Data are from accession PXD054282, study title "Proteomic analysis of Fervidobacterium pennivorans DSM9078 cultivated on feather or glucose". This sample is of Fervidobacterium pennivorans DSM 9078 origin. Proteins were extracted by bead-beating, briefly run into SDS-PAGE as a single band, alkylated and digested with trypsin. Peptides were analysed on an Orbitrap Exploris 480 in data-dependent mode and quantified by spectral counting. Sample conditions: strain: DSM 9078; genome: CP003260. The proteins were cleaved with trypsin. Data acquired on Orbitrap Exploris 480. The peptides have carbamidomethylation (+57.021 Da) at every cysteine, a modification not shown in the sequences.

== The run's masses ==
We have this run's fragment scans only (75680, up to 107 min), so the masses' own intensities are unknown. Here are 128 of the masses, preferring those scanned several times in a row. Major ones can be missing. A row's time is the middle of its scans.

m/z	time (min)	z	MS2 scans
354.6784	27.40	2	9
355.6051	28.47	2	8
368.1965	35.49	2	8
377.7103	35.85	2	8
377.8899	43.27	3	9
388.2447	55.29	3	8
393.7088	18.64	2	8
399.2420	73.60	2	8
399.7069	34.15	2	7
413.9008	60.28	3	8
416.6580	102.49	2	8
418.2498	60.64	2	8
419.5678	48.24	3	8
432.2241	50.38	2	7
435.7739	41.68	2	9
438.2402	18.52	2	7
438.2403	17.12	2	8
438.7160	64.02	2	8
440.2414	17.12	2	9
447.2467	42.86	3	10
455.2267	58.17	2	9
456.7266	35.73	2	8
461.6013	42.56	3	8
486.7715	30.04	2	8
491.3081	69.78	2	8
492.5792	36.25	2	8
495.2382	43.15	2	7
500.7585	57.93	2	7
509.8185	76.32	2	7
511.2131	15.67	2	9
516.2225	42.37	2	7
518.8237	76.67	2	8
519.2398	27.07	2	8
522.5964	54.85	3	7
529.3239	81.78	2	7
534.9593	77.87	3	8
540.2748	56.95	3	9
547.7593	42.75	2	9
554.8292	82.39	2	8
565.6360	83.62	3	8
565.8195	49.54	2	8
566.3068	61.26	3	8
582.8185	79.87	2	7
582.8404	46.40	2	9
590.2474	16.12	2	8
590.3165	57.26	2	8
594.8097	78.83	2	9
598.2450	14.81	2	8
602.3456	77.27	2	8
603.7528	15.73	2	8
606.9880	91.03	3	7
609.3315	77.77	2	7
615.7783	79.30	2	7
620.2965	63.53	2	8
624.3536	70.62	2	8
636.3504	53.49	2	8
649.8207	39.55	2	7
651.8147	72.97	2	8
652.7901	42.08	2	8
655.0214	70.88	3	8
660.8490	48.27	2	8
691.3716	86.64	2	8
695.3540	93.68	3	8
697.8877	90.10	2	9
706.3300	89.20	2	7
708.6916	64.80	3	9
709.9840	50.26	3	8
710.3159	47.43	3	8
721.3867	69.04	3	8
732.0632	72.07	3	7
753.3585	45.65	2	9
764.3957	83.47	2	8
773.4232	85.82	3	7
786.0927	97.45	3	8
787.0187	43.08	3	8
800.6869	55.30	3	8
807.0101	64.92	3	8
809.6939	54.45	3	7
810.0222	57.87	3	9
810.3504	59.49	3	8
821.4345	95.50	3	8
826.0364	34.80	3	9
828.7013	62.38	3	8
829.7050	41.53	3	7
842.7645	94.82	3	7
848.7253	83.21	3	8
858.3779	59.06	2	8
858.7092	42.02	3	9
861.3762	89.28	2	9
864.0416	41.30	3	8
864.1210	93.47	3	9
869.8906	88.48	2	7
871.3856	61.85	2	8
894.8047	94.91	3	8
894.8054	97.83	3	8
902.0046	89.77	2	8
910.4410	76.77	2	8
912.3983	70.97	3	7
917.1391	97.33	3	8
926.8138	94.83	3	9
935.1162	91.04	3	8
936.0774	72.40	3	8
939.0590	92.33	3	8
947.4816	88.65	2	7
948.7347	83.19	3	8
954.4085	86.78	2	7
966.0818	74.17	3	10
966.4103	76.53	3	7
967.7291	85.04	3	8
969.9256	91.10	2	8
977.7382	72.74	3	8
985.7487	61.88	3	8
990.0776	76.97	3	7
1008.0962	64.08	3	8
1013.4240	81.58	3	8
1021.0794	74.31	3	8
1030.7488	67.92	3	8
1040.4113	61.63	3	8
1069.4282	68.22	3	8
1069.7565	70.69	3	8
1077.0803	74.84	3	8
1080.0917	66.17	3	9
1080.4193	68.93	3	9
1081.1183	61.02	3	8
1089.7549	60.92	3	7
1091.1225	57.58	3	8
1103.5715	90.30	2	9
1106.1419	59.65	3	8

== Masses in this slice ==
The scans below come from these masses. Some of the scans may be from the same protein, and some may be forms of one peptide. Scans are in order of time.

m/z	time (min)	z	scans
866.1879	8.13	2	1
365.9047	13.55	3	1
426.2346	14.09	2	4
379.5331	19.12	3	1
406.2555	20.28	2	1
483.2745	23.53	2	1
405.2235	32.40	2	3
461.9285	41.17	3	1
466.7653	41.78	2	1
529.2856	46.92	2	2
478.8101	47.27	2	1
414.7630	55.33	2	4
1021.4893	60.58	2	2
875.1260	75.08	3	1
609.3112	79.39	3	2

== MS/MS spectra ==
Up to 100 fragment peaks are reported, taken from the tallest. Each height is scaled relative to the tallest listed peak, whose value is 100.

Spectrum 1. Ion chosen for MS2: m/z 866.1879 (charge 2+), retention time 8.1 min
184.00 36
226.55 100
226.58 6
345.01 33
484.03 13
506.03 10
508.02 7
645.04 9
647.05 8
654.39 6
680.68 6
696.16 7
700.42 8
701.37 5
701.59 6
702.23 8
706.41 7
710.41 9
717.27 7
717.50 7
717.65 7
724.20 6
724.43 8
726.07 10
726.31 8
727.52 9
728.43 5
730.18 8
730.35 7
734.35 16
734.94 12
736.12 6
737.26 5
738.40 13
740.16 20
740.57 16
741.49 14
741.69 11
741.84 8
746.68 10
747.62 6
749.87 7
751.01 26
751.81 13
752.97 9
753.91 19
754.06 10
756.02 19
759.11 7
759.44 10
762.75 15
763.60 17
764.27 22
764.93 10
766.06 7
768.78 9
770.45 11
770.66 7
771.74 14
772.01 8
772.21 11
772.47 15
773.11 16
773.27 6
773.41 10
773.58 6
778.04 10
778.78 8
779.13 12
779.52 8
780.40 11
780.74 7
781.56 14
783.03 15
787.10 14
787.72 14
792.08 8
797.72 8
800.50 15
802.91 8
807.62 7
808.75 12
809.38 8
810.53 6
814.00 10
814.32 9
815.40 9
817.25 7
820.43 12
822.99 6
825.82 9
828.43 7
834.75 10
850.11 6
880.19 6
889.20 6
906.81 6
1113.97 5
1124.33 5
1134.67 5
Interpretation: no reliable match

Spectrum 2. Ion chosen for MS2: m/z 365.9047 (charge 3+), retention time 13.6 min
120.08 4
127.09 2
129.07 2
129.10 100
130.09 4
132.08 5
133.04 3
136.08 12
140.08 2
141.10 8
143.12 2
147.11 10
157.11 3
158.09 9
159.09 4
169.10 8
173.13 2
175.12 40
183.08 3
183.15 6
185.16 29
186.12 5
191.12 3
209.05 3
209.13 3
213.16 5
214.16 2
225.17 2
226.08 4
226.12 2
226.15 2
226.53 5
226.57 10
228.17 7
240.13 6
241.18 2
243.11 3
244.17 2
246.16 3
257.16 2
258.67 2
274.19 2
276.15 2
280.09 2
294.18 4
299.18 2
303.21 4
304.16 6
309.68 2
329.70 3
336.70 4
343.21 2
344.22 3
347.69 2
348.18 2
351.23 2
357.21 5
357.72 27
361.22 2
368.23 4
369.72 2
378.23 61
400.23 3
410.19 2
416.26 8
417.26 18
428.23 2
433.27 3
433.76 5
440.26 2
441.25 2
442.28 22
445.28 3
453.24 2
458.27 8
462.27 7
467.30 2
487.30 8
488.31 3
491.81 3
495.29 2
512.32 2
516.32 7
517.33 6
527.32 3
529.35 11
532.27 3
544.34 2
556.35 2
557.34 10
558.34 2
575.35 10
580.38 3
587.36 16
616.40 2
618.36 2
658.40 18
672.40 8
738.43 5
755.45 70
Interpretation: IVKPAAVNKR (confidence 99%)
From: Probable tRNA sulfurtransferase (thiI, H9UAT2)
Peak labels: y7 (755.45); y7++ (378.23); y1 (175.12); a2 (185.16); y8++ (442.28); y6 (658.40); y3 (417.26); y5 (587.36); y1-NH3 (158.09); int. PA (169.10); int. PA-CO (141.10); int. VK (228.17); y4 (516.32); int. PAA (240.13); y7-NH3 (738.43); b2 (213.16); y8-NH3++ (433.76); y2 (303.21); y5++ (294.18); int. KPAA (368.23); b6 (580.38); y6++ (329.70); y1-H2O (157.11); y3-NH3 (400.23); y9++ (491.81); y3++ (209.13); y4++ (258.67); int. KP (226.15); y7-NH3++ (369.72)

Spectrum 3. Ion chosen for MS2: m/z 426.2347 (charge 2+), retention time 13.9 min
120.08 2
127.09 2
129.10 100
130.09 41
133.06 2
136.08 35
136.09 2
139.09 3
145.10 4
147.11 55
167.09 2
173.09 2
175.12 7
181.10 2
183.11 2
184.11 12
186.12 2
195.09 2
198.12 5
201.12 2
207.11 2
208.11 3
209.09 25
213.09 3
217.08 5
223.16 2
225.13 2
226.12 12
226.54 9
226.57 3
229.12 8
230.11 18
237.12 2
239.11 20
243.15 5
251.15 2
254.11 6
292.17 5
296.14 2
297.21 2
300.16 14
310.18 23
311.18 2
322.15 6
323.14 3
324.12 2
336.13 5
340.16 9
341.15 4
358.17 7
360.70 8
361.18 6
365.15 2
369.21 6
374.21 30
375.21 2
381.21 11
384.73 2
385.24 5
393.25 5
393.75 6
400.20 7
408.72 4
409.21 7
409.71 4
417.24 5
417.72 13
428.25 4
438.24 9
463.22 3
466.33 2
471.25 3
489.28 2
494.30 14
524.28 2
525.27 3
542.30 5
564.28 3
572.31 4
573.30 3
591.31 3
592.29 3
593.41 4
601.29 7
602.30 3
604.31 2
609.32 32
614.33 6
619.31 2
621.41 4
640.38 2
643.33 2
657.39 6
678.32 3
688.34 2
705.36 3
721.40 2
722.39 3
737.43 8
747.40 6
Interpretation: NKDLAYK (confidence 99%)
From: Spermidine/putrescine-binding periplasmic protein (Ferpe_1698, H9UE12)
Peak labels: y1-H2O (129.10); y1 (147.11); y1-NH3 (130.09); imm Y (136.08); y5 (609.32); y2 (310.18); int. DLA (300.16); y4 (494.30); p-NH3++ (417.72); b2-NH3 (226.12); y3 (381.21); b3-H2O (340.16); y6 (737.43); y6-NH3++ (360.70); b3 (358.17); y6++ (369.21); b5 (542.30); b2 (243.15); y2-H2O (292.17); int. KDLA (428.25); b3-NH3 (341.15); b4 (471.25); y5-H2O (591.31); int. DLAY (463.22); b5-NH3 (525.27); b6 (705.36); b2-H2O (225.13); b6-NH3 (688.34); b5-H2O (524.28)

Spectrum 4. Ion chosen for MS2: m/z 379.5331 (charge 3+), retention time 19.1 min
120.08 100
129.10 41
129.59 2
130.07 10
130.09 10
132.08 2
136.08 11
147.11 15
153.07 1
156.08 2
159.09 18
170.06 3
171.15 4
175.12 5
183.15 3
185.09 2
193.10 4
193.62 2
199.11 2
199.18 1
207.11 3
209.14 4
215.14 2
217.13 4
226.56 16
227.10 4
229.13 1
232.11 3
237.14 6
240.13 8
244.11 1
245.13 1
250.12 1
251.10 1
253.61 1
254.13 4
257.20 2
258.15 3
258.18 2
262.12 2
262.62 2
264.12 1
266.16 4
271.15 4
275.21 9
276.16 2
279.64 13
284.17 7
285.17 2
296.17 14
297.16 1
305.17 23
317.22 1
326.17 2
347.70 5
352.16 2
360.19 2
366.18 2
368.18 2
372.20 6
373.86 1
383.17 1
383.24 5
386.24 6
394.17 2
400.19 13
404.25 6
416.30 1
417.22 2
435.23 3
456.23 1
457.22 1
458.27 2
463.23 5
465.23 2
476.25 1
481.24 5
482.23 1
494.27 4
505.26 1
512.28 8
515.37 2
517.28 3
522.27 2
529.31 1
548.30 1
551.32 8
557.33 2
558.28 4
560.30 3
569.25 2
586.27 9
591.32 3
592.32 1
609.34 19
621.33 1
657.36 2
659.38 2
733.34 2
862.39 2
Interpretation: NREWFEKK (confidence 99%)
From: Probable tRNA sulfurtransferase (thiI, H9UAT2)
Peak labels: imm F (120.08); y1-H2O (129.10); imm W (159.09); y1 (147.11); b3 (400.19); y1-NH3 (130.09); y2 (275.21); b4 (586.27); y4 (551.32); int. EK-H2O (240.13); y3-H2O (386.24); a3 (372.20); y3 (404.25); b2-NH3 (254.13); b2 (271.15); a4 (558.28); int. EK (258.15); y4++ (276.16); b5 (733.34); y2-H2O (257.20); b4-NH3 (569.25); y2-NH3 (258.18); y2-NH3++ (129.59); b6 (862.39); y3-H2O++ (193.62); p-NH3+++ (373.86)

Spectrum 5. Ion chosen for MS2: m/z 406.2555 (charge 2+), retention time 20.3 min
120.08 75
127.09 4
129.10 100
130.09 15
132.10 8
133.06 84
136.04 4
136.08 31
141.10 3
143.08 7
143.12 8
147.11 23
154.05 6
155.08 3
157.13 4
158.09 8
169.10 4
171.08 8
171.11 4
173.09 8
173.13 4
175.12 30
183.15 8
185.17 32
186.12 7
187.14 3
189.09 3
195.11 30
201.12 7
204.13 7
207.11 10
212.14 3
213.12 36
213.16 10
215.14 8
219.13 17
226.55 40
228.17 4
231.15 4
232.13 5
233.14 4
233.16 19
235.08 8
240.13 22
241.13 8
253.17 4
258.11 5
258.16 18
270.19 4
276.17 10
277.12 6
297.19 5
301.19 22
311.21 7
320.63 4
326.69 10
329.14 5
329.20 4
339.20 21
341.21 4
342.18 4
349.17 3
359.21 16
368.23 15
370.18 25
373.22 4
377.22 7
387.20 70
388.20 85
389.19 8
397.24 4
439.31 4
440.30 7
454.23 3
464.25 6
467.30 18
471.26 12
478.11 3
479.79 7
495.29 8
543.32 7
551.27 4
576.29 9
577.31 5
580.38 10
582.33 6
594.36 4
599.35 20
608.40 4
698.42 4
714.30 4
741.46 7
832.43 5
Against scan 2, this peptide measures about 284.20 Da lighter. Shared peaks include scan 2's b2 and b6. Shifted by that mass: scan 2's y3 to 133.06 (y1 here), y4 to 232.13 (y2 here), y7 to 471.26 (y5 here).
Interpretation: IVKPAAVN (confidence 60%) / something else (confidence 40%)
From: Probable tRNA sulfurtransferase (thiI, H9UAT2), if the peptide is right
Peak labels: y1 (133.06); a2 (185.17); y6 (599.35); y5 (471.26); b6 (580.38); b2 (213.16); y6-NH3 (582.33); y2 (232.13); y7 (698.42); y5-NH3 (454.23)

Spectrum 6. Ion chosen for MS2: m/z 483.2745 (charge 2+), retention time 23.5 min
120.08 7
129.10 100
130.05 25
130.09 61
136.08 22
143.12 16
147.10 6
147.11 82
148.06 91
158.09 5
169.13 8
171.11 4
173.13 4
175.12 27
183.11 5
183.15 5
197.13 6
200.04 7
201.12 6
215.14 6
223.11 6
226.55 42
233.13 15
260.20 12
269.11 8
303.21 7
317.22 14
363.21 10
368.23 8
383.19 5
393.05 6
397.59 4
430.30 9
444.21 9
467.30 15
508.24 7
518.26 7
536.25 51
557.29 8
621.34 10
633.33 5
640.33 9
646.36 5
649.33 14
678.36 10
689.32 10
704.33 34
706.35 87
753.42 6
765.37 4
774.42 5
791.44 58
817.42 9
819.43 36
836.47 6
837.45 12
Interpretation: RYSEIGLK (confidence 95%)
From: Probable tRNA sulfurtransferase (thiI, H9UAT2)
Peak labels: y1-H2O (129.10); b6 (706.35); y1 (147.11); y1-NH3 (130.09); a7 (791.44); b4 (536.25); b7 (819.43); imm Y (136.08); int. IG-CO (143.12); y3 (317.22); b5 (649.33); y2 (260.20); a6 (678.36); a5 (621.34); b6-NH3 (689.32); y4 (430.30); int. IG (171.11)

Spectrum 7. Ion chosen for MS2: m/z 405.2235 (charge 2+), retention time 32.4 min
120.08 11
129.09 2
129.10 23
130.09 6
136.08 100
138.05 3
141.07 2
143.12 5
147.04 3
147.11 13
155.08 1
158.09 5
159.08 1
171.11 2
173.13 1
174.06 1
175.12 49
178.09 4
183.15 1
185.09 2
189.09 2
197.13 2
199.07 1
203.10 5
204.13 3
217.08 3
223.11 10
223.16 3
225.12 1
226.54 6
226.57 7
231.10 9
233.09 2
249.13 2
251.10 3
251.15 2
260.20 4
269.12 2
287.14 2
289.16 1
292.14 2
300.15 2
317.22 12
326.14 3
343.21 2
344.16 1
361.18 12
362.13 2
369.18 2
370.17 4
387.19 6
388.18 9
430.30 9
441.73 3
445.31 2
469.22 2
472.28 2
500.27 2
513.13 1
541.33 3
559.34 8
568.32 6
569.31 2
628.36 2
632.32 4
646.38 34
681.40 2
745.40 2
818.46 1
Against scan 6, the neutral mass is about 156.10 Da lighter. The peaks in common include that scan's y1, y2, y3 and y4.
Interpretation: YSEIGLK (confidence 95%)
From: Probable tRNA sulfurtransferase (thiI, H9UAT2)
Peak labels: imm Y (136.08); y6 (646.38); y1-H2O (129.10); y1 (147.11); y3 (317.22); a2 (223.11); y4 (430.30); y5 (559.34); int. SEIG (387.19); y1-NH3 (130.09); int. IG-CO (143.12); y2 (260.20); y5-H2O (541.33); b2 (251.10); int. SE (217.08); int. EIG (300.15); y6-H2O (628.36); b2-H2O (233.09); int. IG (171.11); b3-H2O (362.13); int. SE-CO (189.09); int. SE-H2O (199.07)

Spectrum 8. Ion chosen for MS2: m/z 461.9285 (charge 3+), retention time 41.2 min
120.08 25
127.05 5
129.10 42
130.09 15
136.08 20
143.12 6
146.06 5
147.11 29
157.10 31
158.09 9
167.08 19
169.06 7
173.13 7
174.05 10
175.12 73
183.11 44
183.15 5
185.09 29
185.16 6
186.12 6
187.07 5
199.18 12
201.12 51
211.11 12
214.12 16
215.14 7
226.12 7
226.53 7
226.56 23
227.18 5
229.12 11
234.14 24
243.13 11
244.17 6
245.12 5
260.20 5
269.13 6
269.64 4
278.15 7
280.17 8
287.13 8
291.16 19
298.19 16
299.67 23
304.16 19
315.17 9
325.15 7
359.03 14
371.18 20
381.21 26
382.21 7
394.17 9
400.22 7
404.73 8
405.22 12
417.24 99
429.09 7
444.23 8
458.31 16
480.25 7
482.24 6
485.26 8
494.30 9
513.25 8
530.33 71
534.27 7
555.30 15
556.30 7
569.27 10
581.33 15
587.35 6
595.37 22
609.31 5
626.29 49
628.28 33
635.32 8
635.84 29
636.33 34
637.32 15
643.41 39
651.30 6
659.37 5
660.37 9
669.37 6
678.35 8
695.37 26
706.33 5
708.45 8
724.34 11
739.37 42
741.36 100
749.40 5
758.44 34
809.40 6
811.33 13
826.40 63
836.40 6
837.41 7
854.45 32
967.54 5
Interpretation: IGRNNADLILER (confidence 99%)
From: Probable tRNA sulfurtransferase (thiI, H9UAT2)
Peak labels: b7 (741.36); y3 (417.24); y1 (175.12); y4 (530.33); y5 (643.41); y6 (758.44); b8 (854.45); y11++ (635.84); b7++ (371.18); y2 (304.16); b5 (555.30); y10+++ (405.22); b7-NH3 (724.34); y1-NH3 (158.09); y2-NH3 (287.13); y3-NH3 (400.22); b8-NH3 (837.41); b5++ (278.15); a2 (143.12); b9 (967.54); b6-NH3 (609.31); b5-NH3++ (269.64)
Looks chimeric with: GGVLHGLLR (2+), giving b3 (214.12); y4 (458.31); y5 (595.37); y6 (708.45)

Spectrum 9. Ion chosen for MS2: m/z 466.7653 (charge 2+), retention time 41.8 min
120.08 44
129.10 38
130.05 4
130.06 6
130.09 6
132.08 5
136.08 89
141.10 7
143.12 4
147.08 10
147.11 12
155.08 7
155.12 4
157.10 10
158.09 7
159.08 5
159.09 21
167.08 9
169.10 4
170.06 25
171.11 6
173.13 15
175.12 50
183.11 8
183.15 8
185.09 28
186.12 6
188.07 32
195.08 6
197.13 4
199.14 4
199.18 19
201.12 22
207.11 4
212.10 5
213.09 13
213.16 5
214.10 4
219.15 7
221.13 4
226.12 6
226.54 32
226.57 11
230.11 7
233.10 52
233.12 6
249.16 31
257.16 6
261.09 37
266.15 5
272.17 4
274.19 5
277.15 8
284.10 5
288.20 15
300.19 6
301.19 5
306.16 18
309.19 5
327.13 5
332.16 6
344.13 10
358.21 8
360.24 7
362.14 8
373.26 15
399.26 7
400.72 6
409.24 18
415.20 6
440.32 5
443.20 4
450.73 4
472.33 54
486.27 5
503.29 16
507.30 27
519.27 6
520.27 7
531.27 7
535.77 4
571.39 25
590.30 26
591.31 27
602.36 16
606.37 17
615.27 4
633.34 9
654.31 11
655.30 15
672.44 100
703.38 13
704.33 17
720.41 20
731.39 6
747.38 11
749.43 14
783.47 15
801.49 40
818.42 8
Interpretation: METVVVVR (confidence 99%)
From: Probable tRNA sulfurtransferase (thiI, H9UAT2)
Peak labels: y6 (672.44); y4 (472.33); a2 (233.10); y1 (175.12); y7 (801.49); b2 (261.09); y5 (571.39); y7-H2O (783.47); y3 (373.26); b3-H2O (344.13); b3 (362.14); int. TVVV (399.26); y1-NH3 (158.09); y2-NH3 (257.16); int. TVV (300.19); y2 (274.19); b4-H2O (443.20)
Looks chimeric with: SPFVASGIR (2+), giving b2 (185.09); y2 (288.20); b3 (332.16); y5 (503.29); y6 (602.36); y7 (749.43)

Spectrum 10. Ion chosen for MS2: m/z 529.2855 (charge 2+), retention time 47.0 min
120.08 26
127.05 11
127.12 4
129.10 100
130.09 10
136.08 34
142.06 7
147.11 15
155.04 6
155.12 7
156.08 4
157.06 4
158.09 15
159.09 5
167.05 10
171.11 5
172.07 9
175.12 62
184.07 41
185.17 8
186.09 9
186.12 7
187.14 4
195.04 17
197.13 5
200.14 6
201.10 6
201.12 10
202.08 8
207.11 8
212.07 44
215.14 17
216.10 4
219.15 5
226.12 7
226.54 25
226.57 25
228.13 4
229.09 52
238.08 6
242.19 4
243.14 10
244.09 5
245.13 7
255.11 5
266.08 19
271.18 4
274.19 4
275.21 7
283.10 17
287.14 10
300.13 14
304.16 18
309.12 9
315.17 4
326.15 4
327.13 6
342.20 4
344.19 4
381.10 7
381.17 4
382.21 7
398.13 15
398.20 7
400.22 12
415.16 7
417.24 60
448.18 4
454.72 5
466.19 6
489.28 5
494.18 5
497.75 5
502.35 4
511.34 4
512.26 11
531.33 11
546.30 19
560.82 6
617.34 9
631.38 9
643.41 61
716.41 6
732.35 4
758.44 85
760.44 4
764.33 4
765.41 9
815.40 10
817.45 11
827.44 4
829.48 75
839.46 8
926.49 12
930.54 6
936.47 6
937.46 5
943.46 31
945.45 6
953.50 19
Against scan 8, this peptide measures about 326.21 Da lighter. The peaks in common include scan 8's y1, y2, y3, y5 and y6. Moved by the same mass: scan 8's b5 to 229.09 (b2 here), b7 to 415.16 (b4 here).
Interpretation: NNADLILER (confidence 99%)
From: Probable tRNA sulfurtransferase (thiI, H9UAT2)
Peak labels: y6 (758.44); y7 (829.48); y1 (175.12); y5 (643.41); y3 (417.24); b2 (229.09); b2-NH3 (212.07); y2 (304.16); b3-NH3 (283.10); int. LE-CO (215.14); b4-NH3 (398.13); y1-NH3 (158.09); b3 (300.13); y8-NH3 (926.49); y3-NH3 (400.22); int. LE (243.14); y2-NH3 (287.14); int. NA (186.09); b4 (415.16); a2 (201.10); int. DLI (342.20)

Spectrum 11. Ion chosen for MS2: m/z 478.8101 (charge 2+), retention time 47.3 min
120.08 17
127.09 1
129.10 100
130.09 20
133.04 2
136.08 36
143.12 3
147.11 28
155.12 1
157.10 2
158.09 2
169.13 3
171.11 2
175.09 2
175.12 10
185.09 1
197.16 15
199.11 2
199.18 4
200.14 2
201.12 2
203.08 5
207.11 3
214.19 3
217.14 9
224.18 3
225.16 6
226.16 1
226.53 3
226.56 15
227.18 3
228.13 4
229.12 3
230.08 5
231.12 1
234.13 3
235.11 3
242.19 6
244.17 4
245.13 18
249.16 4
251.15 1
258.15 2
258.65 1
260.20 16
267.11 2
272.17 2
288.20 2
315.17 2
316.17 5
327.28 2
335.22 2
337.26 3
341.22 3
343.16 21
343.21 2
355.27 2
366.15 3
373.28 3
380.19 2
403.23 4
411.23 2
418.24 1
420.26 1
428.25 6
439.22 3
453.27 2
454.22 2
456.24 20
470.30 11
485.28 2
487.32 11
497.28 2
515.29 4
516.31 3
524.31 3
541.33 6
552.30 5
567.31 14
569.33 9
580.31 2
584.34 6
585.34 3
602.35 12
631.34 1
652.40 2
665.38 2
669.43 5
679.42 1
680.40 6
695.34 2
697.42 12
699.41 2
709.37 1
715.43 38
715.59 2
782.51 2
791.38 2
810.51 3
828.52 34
Interpretation: KLIDNILK (confidence 99%)
From: Probable tRNA sulfurtransferase (thiI, H9UAT2)
Peak labels: y1-H2O (129.10); y6 (715.43); y7 (828.52); y1 (147.11); int. IDN (343.16); int. LIDN (456.24); y1-NH3 (130.09); y2 (260.20); b5-NH3 (567.31); y5 (602.35); b6 (697.42); y4 (487.32); b4 (470.30); b6-NH3 (680.40); b2 (242.19); b5 (584.34); b2-NH3 (225.16); a6 (669.43); y4++ (244.17); b2-H2O (224.18); b7 (810.51); a2 (214.19); int. NIL (341.22); b3-H2O (337.26); y3 (373.28); b3 (355.27); b4-NH3 (453.27); a3 (327.28); a7 (782.51)

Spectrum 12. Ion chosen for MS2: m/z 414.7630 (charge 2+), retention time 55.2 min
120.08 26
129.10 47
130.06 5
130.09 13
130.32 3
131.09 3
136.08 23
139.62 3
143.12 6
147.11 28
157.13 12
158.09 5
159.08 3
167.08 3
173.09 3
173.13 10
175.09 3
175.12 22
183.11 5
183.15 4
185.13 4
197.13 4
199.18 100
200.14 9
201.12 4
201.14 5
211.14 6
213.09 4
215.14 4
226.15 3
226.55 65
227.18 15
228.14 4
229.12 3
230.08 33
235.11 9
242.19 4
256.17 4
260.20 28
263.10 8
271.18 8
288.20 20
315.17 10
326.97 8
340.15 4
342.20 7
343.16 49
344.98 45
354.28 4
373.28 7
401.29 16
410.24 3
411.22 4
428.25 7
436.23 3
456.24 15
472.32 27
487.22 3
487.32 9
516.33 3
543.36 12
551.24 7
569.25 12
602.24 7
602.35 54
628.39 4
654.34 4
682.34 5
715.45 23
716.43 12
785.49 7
Relative to scan 11, this peptide measures about 128.09 Da lighter. Recurring here: scan 11's y1, y2, y3, y4 and y5. Moved by the same mass: that scan's b3 to 227.18 (b2 here), b4 to 342.20 (b3 here), b5 to 456.24 (b4 here).
Interpretation: LIDNILK (confidence 99%)
From: Probable tRNA sulfurtransferase (thiI, H9UAT2)
Peak labels: a2 (199.18); y5 (602.35); int. IDN (343.16); y1-H2O (129.10); y1 (147.11); y2 (260.20); b2 (227.18); b4 (456.24); y1-NH3 (130.09); y4 (487.32); a4 (428.25); y3 (373.28); b3 (342.20); y2-H2O (242.19)

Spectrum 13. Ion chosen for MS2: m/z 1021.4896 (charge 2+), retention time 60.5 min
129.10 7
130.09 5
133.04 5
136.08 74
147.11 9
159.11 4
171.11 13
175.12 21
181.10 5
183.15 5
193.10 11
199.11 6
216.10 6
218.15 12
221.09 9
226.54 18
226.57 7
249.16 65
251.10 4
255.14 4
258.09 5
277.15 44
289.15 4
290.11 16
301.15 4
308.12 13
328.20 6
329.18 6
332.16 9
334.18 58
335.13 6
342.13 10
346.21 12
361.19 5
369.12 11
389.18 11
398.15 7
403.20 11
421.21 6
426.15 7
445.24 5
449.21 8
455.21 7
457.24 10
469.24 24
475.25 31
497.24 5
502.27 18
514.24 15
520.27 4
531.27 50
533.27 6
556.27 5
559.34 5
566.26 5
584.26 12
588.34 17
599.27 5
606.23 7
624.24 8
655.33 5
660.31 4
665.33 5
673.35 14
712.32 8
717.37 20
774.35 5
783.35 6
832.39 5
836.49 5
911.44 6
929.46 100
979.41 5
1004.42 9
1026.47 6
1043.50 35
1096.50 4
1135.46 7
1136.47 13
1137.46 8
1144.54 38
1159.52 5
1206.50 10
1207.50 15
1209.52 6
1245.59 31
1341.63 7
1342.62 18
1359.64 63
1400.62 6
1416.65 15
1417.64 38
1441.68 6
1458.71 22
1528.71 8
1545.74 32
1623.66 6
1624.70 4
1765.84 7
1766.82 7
Interpretation: YLGYSVNTTNPDEIEQAK (confidence 99%)
From: Spermidine/putrescine-binding periplasmic protein (Ferpe_1698, H9UE12)
Peak labels: y8 (929.46); imm Y (136.08); a2 (249.16); y12 (1359.64); b3 (334.18); b2 (277.15); y10 (1144.54); y9 (1043.50); y14 (1545.74); y4 (475.25); y11 (1245.59); a4 (469.24); y13 (1458.71); y6 (717.37); y12-NH3 (1342.62); y5 (588.34); int. GYS-H2O (290.11); int. LG (171.11); int. GYS (308.12); y3 (346.21); y2 (218.15); int. GY-CO (193.10); y4-H2O (457.24); int. PDE (342.13); int. GY (221.09); y1 (147.11); int. PDEIEQ (712.32); y14-NH3 (1528.71); y12-H2O (1341.63); y1-H2O (129.10); int. PDEI (455.21); y9-NH3 (1026.47); int. NT (216.10); y8-H2O (911.44); y3-NH3 (329.18); y13-NH3 (1441.68); int. LGYS (421.21); y3-H2O (328.20); b4 (497.24); b5-H2O (566.26); y1-NH3 (130.09); b6-H2O (665.33); int. YS (251.10); b10-NH3 (1096.50); int. SVN (301.15)

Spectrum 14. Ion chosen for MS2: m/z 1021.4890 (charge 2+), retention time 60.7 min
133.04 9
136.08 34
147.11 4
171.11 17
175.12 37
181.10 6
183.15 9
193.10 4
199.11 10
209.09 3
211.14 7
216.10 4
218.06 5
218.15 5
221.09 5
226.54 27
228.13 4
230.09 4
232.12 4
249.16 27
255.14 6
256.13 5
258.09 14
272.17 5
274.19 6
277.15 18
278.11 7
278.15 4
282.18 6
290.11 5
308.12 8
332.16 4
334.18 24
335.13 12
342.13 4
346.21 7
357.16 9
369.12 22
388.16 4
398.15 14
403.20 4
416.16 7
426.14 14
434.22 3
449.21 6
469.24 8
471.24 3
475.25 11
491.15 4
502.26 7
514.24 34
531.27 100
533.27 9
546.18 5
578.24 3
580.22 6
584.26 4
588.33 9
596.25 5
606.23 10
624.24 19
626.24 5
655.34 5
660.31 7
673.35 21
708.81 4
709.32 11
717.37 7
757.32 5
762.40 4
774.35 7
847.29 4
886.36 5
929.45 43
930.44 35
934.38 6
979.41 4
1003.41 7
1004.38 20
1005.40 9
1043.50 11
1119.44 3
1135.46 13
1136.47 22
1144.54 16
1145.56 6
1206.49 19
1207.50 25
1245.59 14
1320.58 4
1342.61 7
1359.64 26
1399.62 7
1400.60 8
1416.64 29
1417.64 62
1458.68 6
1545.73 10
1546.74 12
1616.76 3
The same precursor as scan 13 and at about the same time. The peaks in common include that scan's y6, y8, y9, y10, y11, y12, y13 and y14.
Interpretation: YLGYSVNTTNPDEIEQAK (confidence 99%)
From: Spermidine/putrescine-binding periplasmic protein (Ferpe_1698, H9UE12)
Peak labels: y8 (929.45); imm Y (136.08); a2 (249.16); y12 (1359.64); b3 (334.18); b2 (277.15); y10 (1144.54); y11 (1245.59); y14 M+1 (1546.74); y4 (475.25); y9 (1043.50); y14 (1545.73); y5 (588.33); int. GYS (308.12); y6 (717.37); y3 (346.21); y12-NH3 (1342.61); y13 (1458.68); int. GYS-H2O (290.11); y2 (218.15); int. PDE (342.13); y1 (147.11); b5 (584.26)

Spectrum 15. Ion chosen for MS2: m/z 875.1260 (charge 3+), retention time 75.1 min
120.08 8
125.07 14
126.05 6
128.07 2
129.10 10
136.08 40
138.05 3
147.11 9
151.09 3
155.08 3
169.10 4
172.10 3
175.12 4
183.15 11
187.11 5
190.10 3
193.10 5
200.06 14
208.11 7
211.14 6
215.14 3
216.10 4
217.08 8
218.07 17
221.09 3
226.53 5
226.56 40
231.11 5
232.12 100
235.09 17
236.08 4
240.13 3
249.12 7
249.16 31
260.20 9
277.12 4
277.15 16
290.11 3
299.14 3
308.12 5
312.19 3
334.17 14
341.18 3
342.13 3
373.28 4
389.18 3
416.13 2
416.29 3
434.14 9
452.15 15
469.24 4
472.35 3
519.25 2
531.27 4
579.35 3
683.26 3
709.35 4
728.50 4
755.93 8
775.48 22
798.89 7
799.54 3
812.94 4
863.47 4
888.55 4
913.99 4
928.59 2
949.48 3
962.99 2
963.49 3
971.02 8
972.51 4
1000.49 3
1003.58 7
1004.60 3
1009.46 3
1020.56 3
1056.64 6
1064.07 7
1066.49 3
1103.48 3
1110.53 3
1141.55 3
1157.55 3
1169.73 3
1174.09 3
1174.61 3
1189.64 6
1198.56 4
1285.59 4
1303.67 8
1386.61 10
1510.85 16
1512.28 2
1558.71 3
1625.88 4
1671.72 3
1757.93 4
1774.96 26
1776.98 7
Compared with scan 13, the neutral mass is about 581.39 Da heavier. The peaks in common include scan 13's b2, b3 and y1. Moved by the same mass: scan 13's y2 to 799.54 (y7 here), y4 to 1056.64 (y9 here), y5 to 1169.73 (y10 here), y8 to 1510.85 (y13 here).
Interpretation: YLGYSVNTTNPDEIEQAKQVILK (confidence 99%)
From: Spermidine/putrescine-binding periplasmic protein (Ferpe_1698, H9UE12)
Peak labels: imm Y (136.08); a2 (249.16); y13 (1510.85); b2 (277.15); b3 (334.17); y1-H2O (129.10); y2 (260.20); y1 (147.11); y13++ (755.93); y17++ (971.02); y19++ (1064.07); y9 (1056.64); int. GYS (308.12); y15++ (863.47); y3 (373.28); y16++ (913.99); y6 (728.50); y14++ (812.94); y7 (799.54); int. GYS-H2O (290.11); int. PDE (342.13); y4 (472.35); y18++ (1020.56); y21++ (1174.09); y10 (1169.73)

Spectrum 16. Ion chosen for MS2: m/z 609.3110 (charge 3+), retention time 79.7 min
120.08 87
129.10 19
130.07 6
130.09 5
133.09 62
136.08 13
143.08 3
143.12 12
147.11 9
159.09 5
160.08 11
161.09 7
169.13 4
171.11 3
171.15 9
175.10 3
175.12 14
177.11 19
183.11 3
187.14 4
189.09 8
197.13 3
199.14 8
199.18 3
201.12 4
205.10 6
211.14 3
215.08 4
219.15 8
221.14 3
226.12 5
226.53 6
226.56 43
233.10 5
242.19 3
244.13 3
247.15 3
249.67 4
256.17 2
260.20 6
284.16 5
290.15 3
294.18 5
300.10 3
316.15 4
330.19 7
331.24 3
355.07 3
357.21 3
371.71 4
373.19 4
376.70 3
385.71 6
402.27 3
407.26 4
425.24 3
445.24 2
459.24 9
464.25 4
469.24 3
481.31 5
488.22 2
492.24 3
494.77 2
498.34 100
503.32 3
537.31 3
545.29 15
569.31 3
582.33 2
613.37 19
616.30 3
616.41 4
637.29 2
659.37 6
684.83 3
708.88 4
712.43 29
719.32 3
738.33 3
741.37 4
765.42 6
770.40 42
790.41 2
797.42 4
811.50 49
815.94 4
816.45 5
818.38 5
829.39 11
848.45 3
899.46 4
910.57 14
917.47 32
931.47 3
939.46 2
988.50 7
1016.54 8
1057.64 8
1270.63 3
Interpretation: MTLLDDM[Oxidation]REVFGAALK (confidence 90%)
From: Spermidine/putrescine-binding periplasmic protein (Ferpe_1698, H9UE12)
Peak labels: imm F (120.08); y1-H2O (129.10); y1 (147.11); y14-CH4SO++ (765.42); y2 (260.20); a2 (205.10); b2 (233.10); y1-NH3 (130.09); y14++ (797.42); b2-H2O (215.08); y10-CH4SO++ (537.31); y3 (331.24); y2-H2O (242.19); y10++ (569.31); y4 (402.27); b8-NH3++ (488.22)

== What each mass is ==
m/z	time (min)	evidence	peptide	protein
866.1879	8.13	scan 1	unknown	-
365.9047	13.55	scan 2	IVKPAAVNKR	thiI
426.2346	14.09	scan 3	NKDLAYK	Spermidine/putrescine-binding periplasmic protein (H9UE12)
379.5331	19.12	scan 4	NREWFEKK	thiI
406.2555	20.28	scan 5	IVKPAAVN (uncertain)	thiI, if the peptide is right
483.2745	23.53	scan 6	RYSEIGLK	thiI
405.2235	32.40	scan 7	YSEIGLK	thiI
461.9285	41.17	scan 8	IGRNNADLILER	thiI
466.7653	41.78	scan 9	METVVVVR	thiI
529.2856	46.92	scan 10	NNADLILER	thiI
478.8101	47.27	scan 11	KLIDNILK	thiI
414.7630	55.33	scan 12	LIDNILK	thiI
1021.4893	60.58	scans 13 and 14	YLGYSVNTTNPDEIEQAK	Spermidine/putrescine-binding periplasmic protein (H9UE12)
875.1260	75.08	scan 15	YLGYSVNTTNPDEIEQAKQVILK	Spermidine/putrescine-binding periplasmic protein (H9UE12)
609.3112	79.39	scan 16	MTLLDDM[Oxidation]REVFGAALK	Spermidine/putrescine-binding periplasmic protein (H9UE12)

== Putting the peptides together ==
- Scans 2, 4, 6, 7, 8, 9, 10, 11 and 12: 9 peptides of Probable tRNA sulfurtransferase (thiI, H9UAT2). These scans cover residues 1-15, 18-42 and 50-61 of its 390 residues. Scan 5 may belong here too.
- Scans 3, 13, 14, 15 and 16: 4 peptides of Spermidine/putrescine-binding periplasmic protein (Ferpe_1698, H9UE12). These scans cover residues 162-200 and 268-274 of its 341 residues.